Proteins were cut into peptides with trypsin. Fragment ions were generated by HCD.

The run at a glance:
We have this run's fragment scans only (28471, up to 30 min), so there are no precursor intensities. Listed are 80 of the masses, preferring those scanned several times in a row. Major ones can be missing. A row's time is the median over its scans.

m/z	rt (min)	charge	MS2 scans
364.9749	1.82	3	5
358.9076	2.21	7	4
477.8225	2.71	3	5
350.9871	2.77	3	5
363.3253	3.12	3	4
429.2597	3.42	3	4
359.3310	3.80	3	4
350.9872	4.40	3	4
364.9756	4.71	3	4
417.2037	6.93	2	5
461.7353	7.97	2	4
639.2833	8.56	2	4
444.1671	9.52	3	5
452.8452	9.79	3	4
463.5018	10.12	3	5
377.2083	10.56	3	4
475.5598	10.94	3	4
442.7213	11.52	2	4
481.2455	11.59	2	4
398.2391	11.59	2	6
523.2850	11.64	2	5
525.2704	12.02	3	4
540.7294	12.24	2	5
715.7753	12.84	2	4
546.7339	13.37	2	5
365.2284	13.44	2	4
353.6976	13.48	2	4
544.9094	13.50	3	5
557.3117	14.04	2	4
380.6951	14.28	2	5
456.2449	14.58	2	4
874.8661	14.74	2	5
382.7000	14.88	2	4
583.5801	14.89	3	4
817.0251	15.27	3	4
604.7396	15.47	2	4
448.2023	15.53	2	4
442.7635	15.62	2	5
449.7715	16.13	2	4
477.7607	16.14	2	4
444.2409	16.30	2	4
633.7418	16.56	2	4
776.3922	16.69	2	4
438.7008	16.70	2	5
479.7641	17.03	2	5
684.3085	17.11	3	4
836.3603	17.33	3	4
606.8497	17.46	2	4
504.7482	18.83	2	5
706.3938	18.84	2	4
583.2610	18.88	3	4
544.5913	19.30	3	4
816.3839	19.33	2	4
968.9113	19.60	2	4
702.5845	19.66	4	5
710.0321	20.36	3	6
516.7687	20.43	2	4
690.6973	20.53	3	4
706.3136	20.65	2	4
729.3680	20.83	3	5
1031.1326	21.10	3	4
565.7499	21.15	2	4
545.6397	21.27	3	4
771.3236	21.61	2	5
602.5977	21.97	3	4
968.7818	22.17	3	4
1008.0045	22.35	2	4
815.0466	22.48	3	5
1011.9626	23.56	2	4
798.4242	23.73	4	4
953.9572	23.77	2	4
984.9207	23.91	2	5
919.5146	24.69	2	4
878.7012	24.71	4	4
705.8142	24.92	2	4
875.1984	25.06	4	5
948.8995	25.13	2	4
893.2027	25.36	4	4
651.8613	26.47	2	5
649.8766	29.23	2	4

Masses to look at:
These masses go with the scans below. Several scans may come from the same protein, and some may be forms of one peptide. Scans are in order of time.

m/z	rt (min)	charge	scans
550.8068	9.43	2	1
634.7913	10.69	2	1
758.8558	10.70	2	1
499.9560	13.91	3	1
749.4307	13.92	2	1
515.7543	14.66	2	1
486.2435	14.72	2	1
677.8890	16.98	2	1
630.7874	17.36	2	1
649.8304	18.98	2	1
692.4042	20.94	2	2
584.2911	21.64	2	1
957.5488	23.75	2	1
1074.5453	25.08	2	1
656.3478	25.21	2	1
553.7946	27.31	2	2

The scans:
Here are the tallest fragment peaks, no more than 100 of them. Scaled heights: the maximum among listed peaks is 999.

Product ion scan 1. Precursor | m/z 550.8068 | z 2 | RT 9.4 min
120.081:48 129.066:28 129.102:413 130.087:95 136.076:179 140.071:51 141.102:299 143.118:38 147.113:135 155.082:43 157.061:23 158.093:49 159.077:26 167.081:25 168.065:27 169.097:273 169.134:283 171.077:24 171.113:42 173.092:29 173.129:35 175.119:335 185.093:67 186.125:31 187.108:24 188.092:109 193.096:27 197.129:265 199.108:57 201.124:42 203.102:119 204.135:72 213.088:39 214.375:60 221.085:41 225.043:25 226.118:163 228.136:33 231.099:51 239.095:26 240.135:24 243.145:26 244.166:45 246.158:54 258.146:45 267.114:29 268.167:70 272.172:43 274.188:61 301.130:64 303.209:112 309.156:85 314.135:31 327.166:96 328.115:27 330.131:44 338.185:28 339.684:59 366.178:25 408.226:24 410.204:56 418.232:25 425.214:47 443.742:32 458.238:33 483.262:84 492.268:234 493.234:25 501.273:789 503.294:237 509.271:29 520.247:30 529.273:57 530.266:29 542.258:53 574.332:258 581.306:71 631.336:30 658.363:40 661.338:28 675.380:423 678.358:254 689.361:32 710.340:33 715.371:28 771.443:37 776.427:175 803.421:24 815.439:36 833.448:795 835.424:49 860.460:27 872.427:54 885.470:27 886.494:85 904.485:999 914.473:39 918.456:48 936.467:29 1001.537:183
Fragment ions: 175.119 y1; 274.188 y2; 503.294 y5; 574.332 y6; 675.380 y7; 776.427 y8; 833.448 y9; 904.485 y10; 1001.537 y11; 501.273 y11++; 197.129 b2; 268.167 b3; 158.093 y1-NH3; 815.439 y9-H2O; 443.742 y10-H2O++; 492.268 y11-H2O++; 408.226 b5-H2O; 509.271 b6-H2O; 169.134 a2; 129.066 int AG; 141.102 int PA-CO; 143.118 int AV-CO; 155.082 int TA-H2O; 159.077 int GT; 169.097 int PA; 171.113 int AV; 173.092 int TA; 185.093 int TT-H2O; 203.102 int TT; 226.118 int PAG; 327.166 int PAGT
Call: VPAGTTAGTAVR - 0.99

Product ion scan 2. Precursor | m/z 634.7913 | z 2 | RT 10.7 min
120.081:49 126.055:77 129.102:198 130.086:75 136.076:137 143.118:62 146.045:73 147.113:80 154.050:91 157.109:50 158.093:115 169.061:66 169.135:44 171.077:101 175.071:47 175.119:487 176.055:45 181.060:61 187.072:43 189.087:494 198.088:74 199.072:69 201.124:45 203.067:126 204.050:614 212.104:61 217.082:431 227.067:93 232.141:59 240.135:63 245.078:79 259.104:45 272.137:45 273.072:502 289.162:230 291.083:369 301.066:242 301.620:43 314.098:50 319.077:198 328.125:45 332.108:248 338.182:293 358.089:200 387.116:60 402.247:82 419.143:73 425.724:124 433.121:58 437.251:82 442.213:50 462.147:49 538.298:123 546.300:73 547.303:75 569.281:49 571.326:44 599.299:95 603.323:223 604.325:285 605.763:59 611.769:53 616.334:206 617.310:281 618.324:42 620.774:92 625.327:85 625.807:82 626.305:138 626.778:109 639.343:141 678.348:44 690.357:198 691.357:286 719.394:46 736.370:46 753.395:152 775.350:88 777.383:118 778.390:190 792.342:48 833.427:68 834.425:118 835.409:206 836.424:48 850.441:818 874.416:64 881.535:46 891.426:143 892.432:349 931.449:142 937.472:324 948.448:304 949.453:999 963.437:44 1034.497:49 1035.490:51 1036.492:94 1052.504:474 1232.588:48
Fragment ions: 175.119 y1; 338.182 y2; 437.251 y3; 538.298 y4; 639.343 y5; 753.395 y6; 850.441 y7; 425.724 y7++; 937.472 y8; 1052.504 y9; 217.082 b2; 332.108 b3; 419.143 b4; 157.109 y1-H2O; 158.093 y1-NH3; 1034.497 y9-H2O; 199.072 b2-H2O; 314.098 b3-H2O; 189.087 a2; 136.076 immonium Y
Call: SEDSPNTTVYR - 0.99

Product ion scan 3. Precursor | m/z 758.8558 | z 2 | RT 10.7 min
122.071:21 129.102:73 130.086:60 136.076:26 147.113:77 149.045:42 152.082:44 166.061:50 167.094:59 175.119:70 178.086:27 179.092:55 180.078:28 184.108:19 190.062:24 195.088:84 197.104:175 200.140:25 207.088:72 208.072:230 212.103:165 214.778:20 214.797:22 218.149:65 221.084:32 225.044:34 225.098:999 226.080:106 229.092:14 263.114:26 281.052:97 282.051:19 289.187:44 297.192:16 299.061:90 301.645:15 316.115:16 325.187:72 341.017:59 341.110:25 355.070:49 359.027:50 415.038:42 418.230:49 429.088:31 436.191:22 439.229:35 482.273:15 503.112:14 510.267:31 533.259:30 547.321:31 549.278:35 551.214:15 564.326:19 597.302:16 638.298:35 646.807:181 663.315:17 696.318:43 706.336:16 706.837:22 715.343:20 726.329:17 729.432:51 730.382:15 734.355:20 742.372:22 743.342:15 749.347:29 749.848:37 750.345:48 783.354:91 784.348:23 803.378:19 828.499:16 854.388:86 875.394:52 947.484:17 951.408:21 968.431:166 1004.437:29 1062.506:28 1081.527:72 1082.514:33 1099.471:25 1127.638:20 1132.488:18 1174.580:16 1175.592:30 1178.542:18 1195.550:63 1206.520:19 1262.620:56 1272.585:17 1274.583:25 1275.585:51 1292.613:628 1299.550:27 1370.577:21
Fragment ions: 147.113 y1; 218.149 y2; 289.187 y3; 418.230 y4; 533.259 y5; 696.318 y6; 783.354 y7; 854.388 y8; 968.431 y9; 1081.527 y10; 1195.550 y11; 1292.613 y12; 646.807 y12++; 715.343 y13++; 225.098 b2; 436.191 b4; 549.278 b5; 663.315 b6; 734.355 b7; 1099.471 b10; 1299.550 b12; 1370.577 b13; 129.102 y1-H2O; 130.086 y1-NH3; 200.140 y2-H2O; 951.408 y9-NH3; 1178.542 y11-NH3; 1274.583 y12-H2O; 1275.585 y12-NH3; 638.298 y12-NH3++; 706.336 y13-H2O++; 706.837 y13-NH3++; 207.088 b2-H2O; 803.378 b8-H2O; 197.104 a2; 749.848 p-H2O++; 750.345 p-NH3++; 184.108 int PN-CO; 212.103 int PN; 316.115 int DEA; 325.187 int PNI; 439.229 int PNIN; 510.267 int PNINA; 597.302 int PNINAS; 136.076 immonium Y
Call: SHPNINASYDEAAK - 0.99

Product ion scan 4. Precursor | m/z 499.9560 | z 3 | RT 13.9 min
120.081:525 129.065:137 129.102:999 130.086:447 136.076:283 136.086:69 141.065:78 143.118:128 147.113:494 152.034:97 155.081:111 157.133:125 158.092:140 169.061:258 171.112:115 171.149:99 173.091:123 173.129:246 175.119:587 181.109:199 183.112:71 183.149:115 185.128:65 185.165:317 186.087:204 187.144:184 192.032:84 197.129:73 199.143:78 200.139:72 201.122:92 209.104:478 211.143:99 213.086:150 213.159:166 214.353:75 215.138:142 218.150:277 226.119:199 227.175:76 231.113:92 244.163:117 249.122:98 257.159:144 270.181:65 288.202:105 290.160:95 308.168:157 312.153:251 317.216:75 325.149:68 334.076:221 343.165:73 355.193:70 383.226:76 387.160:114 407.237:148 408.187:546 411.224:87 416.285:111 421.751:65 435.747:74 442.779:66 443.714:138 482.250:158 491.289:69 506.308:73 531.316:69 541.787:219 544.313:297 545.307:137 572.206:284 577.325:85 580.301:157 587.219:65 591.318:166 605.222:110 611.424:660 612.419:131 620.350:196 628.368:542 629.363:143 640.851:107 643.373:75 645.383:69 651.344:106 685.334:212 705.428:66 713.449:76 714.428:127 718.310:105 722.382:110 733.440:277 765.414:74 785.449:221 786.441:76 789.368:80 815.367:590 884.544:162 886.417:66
Fragment ions: 147.113 y1; 218.150 y2; 317.216 y3; 416.285 y4; 531.316 y5; 628.368 y6; 765.414 y7; 645.383 y12++; 209.104 b2; 308.168 b3; 407.237 b4; 506.308 b5; 620.350 b6; 733.440 b7; 435.747 b8++; 541.787 b10++; 591.318 b11++; 640.851 b12++; 129.102 y1-H2O; 130.086 y1-NH3; 200.139 y2-H2O; 201.122 y2-NH3; 257.159 y5-H2O++; 290.160 b3-H2O; 181.109 a2; 270.181 int AVV; 312.153 int PDV; 411.224 int PDVV
Call: HAVVVNLHPDVVAK - 0.99

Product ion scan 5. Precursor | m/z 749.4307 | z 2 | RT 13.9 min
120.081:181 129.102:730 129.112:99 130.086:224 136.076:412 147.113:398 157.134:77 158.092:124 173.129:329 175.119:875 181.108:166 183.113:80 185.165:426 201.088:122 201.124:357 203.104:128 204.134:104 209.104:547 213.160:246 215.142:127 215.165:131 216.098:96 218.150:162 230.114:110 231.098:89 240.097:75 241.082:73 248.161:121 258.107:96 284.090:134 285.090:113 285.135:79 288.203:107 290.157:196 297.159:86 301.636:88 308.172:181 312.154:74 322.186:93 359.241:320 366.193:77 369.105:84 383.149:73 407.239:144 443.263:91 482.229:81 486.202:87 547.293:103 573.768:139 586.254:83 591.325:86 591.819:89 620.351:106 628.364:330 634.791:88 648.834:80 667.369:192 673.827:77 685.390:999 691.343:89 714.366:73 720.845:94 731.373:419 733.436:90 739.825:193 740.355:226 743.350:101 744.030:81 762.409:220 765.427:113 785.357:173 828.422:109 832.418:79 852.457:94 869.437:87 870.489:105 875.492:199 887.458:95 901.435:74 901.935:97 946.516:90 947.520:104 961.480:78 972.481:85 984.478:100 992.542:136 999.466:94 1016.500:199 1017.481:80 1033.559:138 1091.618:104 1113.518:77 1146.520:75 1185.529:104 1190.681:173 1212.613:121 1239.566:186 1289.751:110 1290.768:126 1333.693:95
Same neutral mass as scan 4, in a different charge state and at about the same time. Shared peaks include that scan's b4, b6, b7, b11++, y1, y2, y6 and y7.
Fragment ions: 147.113 y1; 218.150 y2; 628.364 y6; 765.427 y7; 992.542 y9; 1091.618 y10; 1190.681 y11; 1289.751 y12; 209.104 b2; 308.172 b3; 407.239 b4; 620.351 b6; 733.436 b7; 870.489 b8; 591.325 b11++; 129.102 y1-H2O; 130.086 y1-NH3; 201.124 y2-NH3; 290.157 b3-H2O; 667.369 b13-H2O++; 181.108 a2; 312.154 int PDV
Call: HAVVVNLHPDVVAK - 0.99

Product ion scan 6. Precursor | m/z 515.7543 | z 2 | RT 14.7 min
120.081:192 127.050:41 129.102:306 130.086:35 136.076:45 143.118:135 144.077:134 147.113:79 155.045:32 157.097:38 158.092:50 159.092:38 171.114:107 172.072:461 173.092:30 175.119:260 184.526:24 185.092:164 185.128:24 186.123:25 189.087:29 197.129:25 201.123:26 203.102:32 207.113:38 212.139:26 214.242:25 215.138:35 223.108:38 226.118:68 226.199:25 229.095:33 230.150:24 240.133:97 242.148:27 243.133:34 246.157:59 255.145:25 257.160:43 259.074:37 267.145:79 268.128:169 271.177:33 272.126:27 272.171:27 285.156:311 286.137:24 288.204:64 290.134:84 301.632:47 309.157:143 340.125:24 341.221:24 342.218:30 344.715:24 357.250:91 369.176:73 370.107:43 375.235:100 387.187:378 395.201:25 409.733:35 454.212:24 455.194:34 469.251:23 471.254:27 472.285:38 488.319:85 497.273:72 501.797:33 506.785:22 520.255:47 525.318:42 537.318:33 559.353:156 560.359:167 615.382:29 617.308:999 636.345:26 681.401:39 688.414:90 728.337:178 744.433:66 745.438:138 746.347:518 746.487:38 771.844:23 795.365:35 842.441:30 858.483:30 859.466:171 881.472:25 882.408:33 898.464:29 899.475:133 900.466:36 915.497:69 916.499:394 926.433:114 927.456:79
Fragment ions: 175.119 y1; 246.157 y2; 520.255 y4; 617.308 y5; 309.157 y5++; 746.347 y6; 172.072 b2; 285.156 b3; 158.092 y1-NH3; 728.337 y6-H2O; 155.045 b2-NH3; 267.145 b3-H2O; 268.128 b3-NH3; 144.077 a2; 257.160 a3
Call: NGIEPC[+58.0055]IAR - 0.60; else NGLEPC[+58.0055]IAR - 0.30
Mass alone cannot separate the I and L versions.

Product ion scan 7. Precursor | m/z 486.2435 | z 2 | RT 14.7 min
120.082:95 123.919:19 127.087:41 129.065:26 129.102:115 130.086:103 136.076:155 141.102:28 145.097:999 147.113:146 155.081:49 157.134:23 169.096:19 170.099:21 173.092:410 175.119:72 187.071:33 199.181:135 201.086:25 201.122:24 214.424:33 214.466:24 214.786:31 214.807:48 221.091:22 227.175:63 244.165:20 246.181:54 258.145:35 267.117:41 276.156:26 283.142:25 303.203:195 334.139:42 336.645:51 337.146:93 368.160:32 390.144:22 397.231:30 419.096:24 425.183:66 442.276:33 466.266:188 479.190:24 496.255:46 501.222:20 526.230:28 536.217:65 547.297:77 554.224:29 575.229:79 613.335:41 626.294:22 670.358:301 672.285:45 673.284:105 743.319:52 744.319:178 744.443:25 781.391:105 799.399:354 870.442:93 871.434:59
Fragment ions: 147.113 y1; 246.181 y2; 303.203 y3; 466.266 y4; 613.335 y5; 670.358 y6; 799.399 y7; 870.442 y8; 173.092 b2; 129.102 y1-H2O; 130.086 y1-NH3; 781.391 y7-H2O; 155.081 b2-H2O; 145.097 a2; 187.071 int EG; 201.086 int AE; 221.091 int YG; 334.139 int EGF; 368.160 int GFY; 425.183 int GFYG; 120.082 immonium F; 136.076 immonium Y
Call: TAEGFYGVK - 0.99

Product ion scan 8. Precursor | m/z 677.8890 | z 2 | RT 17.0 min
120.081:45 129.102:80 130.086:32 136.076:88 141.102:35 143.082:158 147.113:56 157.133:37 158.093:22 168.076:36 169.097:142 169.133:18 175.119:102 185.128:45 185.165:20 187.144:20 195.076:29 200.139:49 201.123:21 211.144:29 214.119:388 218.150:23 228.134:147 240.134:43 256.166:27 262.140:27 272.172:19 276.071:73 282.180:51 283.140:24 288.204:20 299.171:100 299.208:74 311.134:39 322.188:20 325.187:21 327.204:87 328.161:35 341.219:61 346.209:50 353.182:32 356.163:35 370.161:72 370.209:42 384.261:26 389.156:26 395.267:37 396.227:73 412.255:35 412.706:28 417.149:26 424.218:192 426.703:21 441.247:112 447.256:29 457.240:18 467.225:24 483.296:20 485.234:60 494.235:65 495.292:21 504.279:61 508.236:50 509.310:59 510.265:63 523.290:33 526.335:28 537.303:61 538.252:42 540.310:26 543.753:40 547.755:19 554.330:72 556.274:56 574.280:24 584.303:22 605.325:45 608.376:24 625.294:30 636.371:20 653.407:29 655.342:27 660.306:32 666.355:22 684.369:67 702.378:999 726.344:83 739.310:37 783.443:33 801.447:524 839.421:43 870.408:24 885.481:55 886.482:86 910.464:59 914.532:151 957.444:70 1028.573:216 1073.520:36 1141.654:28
Fragment ions: 147.113 y1; 218.150 y2; 346.209 y4; 447.256 y5; 504.279 y6; 605.325 y7; 702.378 y8; 801.447 y9; 914.532 y10; 1028.573 y11; 1141.654 y12; 143.082 b2; 214.119 b3; 327.204 b4; 441.247 b5; 554.330 b6; 129.102 y1-H2O; 130.086 y1-NH3; 200.139 y2-H2O; 201.123 y2-NH3; 684.369 y8-H2O; 783.443 y9-H2O; 424.218 b5-NH3; 537.303 b6-NH3; 636.371 b7-NH3; 299.208 a4; 526.335 a6; 157.133 int AL-CO; 185.128 int AL; 228.134 int LN; 256.166 int AAL; 299.171 int ALN; 341.219 int LNI; 370.209 int AALN; 412.255 int ALNI; 485.234 int PTGTGA
Call: AAALNIVPTGTGAAK - 0.99

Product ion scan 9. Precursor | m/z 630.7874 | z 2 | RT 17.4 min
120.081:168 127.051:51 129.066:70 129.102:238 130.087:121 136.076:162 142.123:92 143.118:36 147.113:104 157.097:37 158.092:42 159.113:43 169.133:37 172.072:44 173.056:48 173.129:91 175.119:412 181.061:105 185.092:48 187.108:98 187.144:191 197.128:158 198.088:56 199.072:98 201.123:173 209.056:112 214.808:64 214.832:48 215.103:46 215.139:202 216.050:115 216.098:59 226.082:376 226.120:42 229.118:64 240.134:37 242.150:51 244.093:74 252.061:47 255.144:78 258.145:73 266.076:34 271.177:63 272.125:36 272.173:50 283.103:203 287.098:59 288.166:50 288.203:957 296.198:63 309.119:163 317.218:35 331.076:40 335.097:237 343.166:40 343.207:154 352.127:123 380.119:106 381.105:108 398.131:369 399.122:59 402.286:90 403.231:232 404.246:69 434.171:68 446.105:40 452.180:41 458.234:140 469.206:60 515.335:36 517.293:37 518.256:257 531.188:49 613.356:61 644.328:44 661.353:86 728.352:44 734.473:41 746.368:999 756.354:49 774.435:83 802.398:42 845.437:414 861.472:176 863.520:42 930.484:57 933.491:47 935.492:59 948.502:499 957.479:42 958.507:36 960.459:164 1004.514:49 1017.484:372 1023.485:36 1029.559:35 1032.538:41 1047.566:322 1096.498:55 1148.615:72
Fragment ions: 175.119 y1; 288.203 y2; 403.231 y3; 518.256 y4; 746.368 y6; 845.437 y7; 960.459 y8; 1017.484 y9; 244.093 b2; 158.092 y1-NH3; 271.177 y2-NH3; 728.352 y6-H2O; 226.082 b2-H2O; 283.103 b3-H2O; 398.131 b4-H2O; 216.098 a2; 172.072 int NG; 173.056 int GD; 187.108 int DV-CO; 201.123 int DL-CO; 215.103 int DV; 229.118 int DL; 272.125 int GDV; 287.098 int NGD
Call: ENGDVDLDDLR - 0.99

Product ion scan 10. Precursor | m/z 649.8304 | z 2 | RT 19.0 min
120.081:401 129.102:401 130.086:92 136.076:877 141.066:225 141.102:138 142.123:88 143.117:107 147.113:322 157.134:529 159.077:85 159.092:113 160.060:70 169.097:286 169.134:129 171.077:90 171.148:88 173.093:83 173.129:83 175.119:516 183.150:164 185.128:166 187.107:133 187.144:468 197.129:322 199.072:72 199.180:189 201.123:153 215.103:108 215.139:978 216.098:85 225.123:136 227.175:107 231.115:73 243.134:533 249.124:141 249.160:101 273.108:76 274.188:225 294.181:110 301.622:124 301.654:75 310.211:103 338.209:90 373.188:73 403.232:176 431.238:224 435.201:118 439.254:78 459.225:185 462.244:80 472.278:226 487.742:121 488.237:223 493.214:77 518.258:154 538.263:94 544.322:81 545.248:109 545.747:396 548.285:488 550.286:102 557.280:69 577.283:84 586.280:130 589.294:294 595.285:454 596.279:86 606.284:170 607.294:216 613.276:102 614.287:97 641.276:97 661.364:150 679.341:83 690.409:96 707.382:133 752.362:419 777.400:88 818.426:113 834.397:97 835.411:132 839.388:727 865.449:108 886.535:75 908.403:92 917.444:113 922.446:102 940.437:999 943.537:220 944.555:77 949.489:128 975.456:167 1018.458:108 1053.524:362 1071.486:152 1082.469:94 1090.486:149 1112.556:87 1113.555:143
Fragment ions: 175.119 y1; 274.188 y2; 403.232 y3; 518.258 y4; 589.294 y5; 752.362 y6; 839.388 y7; 940.437 y8; 1053.524 y9; 243.134 b2; 225.123 b2-H2O; 338.209 b3-H2O; 439.254 b4-H2O; 215.139 a2; 136.076 immonium Y
Call: ELLTSYADEVR with an M+3 precursor - 0.99

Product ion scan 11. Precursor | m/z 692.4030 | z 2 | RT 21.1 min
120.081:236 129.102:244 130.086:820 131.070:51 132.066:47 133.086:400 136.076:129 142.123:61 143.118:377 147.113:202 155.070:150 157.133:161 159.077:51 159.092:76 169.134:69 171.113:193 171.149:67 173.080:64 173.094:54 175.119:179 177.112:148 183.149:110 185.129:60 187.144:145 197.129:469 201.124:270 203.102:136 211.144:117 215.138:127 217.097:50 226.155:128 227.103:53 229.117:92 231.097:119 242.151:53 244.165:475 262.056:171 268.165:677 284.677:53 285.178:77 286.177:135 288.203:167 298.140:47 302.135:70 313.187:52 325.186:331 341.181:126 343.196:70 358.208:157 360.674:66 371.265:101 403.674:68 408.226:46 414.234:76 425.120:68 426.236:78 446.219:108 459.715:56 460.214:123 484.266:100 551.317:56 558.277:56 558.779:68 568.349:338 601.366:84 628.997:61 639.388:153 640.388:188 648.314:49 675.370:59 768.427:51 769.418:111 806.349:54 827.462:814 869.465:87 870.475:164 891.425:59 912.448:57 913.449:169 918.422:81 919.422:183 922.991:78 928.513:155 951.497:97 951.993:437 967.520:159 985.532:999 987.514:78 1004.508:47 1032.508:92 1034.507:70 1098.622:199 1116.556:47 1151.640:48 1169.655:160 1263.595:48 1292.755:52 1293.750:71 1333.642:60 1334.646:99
Fragment ions: 175.119 y1; 288.203 y2; 601.366 y5; 827.462 y7; 414.234 y7++; 928.513 y8; 985.532 y9; 1098.622 y10; 1169.655 y11; 215.138 b2; 286.177 b3; 967.520 y9-H2O; 484.266 y9-H2O++; 1151.640 y11-H2O; 197.129 b2-H2O; 268.165 b3-H2O; 187.144 a2; 242.151 int AIG; 298.140 int PEA; 343.196 int TAIG
Call: LTAIGTPEALELR - 0.90

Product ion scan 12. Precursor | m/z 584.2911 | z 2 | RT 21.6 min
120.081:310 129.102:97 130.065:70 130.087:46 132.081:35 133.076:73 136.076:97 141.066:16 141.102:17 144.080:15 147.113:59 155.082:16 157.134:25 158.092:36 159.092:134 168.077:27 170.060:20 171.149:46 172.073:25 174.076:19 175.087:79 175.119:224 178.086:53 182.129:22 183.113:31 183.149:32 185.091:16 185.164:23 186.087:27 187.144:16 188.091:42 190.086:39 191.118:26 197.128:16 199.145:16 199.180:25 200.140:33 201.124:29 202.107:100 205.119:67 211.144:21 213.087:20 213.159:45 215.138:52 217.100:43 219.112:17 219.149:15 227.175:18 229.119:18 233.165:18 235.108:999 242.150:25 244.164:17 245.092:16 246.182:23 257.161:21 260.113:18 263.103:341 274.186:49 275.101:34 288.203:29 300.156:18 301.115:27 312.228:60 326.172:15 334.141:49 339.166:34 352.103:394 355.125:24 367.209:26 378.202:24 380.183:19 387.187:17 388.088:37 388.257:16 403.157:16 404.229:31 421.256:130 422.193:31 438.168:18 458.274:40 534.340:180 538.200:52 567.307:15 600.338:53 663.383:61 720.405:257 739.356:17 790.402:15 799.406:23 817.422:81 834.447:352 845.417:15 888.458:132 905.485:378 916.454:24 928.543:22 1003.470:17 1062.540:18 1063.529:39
Fragment ions: 175.119 y1; 274.186 y2; 421.256 y3; 534.340 y4; 663.383 y5; 720.405 y6; 834.447 y7; 905.485 y8; 263.103 b2; 334.141 b3; 158.092 y1-NH3; 257.161 y2-NH3; 404.229 y3-NH3; 817.422 y7-NH3; 888.458 y8-NH3; 245.092 b2-H2O; 235.108 a2; 172.073 int NG; 186.087 int AN; 191.118 int FA-CO; 219.112 int FA; 300.156 int GEI; 301.115 int NGE; 120.081 immonium F
Call: DFANGEIFVR - 0.99

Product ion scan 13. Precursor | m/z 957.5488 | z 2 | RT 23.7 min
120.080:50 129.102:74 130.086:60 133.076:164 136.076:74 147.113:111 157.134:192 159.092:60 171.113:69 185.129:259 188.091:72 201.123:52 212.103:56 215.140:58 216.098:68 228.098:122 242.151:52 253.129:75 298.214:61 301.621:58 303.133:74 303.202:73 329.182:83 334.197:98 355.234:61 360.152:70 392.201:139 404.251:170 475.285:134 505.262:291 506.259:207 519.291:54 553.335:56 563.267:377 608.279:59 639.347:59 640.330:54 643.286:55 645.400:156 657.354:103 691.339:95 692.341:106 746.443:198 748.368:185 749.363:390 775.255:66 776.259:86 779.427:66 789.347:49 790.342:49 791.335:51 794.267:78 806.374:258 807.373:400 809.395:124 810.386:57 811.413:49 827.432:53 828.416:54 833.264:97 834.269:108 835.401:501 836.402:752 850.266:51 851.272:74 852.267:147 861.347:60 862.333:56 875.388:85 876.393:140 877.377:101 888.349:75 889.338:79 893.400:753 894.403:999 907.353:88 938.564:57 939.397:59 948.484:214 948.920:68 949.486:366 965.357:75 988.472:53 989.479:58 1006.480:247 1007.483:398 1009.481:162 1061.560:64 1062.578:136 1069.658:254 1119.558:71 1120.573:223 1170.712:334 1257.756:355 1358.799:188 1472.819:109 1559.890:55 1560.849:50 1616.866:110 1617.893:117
Fragment ions: 147.113 y1; 303.202 y3; 404.251 y4; 475.285 y5; 645.400 y7; 746.443 y8; 1069.658 y11; 1170.712 y12; 1257.756 y13; 1358.799 y14; 1472.819 y15; 1559.890 y16; 1616.866 y17; 185.129 b2; 298.214 b3; 355.234 b4; 657.354 b7; 129.102 y1-H2O; 130.086 y1-NH3; 938.564 y10-H2O; 639.347 b7-H2O; 640.330 b7-NH3; 827.432 b9-H2O; 828.416 b9-NH3; 157.134 a2; 242.151 int GLA; 303.133 int SNT; 329.182 int ATGV; 360.152 int GSNT; 553.335 int PITGLA
Call: ALLGSNTSTLPITGLATGVK - 0.85; else AILGSNTSTLPITGLATGVK - 0.10
Mass alone cannot separate the I and L versions.

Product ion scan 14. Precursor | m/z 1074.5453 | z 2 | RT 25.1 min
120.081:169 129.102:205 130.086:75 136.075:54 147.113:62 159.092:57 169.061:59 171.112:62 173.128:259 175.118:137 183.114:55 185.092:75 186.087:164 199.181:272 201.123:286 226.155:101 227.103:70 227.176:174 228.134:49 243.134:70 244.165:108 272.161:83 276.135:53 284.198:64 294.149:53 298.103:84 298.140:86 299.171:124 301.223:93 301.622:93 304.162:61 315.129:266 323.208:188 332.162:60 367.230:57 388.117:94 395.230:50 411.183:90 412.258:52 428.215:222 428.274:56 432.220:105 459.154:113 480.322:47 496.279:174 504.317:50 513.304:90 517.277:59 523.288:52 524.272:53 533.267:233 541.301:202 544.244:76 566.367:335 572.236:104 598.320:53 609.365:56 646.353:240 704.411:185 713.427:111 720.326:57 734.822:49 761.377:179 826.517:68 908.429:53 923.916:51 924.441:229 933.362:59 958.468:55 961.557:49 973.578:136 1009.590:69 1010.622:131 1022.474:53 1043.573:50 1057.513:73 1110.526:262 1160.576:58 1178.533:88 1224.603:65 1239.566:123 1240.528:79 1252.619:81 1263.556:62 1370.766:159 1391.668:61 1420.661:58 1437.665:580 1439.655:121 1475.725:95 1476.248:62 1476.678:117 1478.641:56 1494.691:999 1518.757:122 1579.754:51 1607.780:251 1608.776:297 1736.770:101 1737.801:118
Fragment ions: 175.118 y1; 304.162 y2; 432.220 y3; 533.267 y4; 646.353 y5; 761.377 y6; 924.441 y7; 1110.526 y8; 1239.566 y9; 1437.665 y11; 1494.691 y12; 1607.780 y13; 227.176 b2; 284.198 b3; 412.258 b4; 541.301 b5; 1420.661 y11-NH3; 1476.678 y12-H2O; 395.230 b4-NH3; 523.288 b5-H2O; 524.272 b5-NH3; 199.181 a2; 513.304 a5; 299.171 int IGQ; 315.129 int GQE; 428.215 int IGQE; 136.075 immonium Y; 159.092 immonium W; 1608.776 y13 isotope
Call: LIGQELGPTEWYDITQER - 0.90

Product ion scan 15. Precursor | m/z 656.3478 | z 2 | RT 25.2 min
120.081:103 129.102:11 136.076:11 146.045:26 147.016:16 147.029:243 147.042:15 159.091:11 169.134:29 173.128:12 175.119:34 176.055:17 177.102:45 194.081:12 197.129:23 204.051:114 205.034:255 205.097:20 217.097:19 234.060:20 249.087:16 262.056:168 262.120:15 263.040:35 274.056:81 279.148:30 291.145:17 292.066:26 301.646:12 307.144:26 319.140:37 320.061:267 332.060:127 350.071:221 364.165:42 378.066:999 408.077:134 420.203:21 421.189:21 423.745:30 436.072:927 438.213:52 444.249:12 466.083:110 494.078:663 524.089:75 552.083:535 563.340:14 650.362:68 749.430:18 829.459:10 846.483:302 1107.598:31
Fragment ions: 175.119 y1; 650.362 y6; 749.430 y7; 846.483 y8; 423.745 y8++; 1107.598 y11; 205.097 b2; 262.120 b3; 319.140 b4; 829.459 y8-NH3; 177.102 a2; 291.145 a4; 120.081 immonium F
Call: GFGGFPVSGAFLR - 0.90

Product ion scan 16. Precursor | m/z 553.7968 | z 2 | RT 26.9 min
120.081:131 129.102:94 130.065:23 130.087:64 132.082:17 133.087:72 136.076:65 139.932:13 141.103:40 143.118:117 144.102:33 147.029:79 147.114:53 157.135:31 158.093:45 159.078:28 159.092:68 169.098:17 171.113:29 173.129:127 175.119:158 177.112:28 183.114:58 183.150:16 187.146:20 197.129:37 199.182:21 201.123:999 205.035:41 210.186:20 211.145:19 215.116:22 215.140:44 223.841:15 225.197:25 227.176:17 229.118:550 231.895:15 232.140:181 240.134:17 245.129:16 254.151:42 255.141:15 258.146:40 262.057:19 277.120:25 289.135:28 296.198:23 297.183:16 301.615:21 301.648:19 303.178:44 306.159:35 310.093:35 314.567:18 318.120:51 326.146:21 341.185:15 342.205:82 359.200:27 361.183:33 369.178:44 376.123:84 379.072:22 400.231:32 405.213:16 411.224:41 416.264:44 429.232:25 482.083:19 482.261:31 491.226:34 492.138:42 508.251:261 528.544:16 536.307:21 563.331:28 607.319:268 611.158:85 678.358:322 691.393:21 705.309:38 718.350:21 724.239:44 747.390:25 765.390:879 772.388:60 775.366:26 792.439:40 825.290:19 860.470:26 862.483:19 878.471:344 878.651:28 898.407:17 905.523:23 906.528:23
Fragment ions: 175.119 y1; 232.140 y2; 361.183 y3; 508.251 y4; 607.319 y5; 678.358 y6; 765.390 y7; 878.471 y8; 229.118 b2; 342.205 b3; 429.232 b4; 158.093 y1-NH3; 215.116 y2-NH3; 491.226 y4-NH3; 860.470 y8-H2O; 411.224 b4-H2O; 482.261 b5-H2O; 201.123 a2; 143.118 int AV-CO; 159.078 int SA; 171.113 int AV; 199.182 int LL-CO; 227.176 int LL; 240.134 int SAV-H2O; 258.146 int SAV; 277.120 int FE; 405.213 int SAVF; 120.081 immonium F
Call: DLLSAVFEGR - 0.99

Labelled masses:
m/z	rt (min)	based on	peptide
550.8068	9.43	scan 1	VPAGTTAGTAVR
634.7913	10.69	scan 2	SEDSPNTTVYR
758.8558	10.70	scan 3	SHPNINASYDEAAK
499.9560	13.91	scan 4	HAVVVNLHPDVVAK
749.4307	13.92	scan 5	HAVVVNLHPDVVAK
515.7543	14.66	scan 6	NGIEPC[+58.0055]IAR (I or L uncertain)
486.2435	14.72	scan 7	TAEGFYGVK
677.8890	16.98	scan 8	AAALNIVPTGTGAAK
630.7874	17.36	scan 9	ENGDVDLDDLR
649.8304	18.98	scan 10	ELLTSYADEVR with an M+3 precursor
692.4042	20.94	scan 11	LTAIGTPEALELR
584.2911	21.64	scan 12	DFANGEIFVR
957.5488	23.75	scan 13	ALLGSNTSTLPITGLATGVK
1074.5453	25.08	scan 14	LIGQELGPTEWYDITQER
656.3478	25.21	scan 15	GFGGFPVSGAFLR
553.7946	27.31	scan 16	DLLSAVFEGR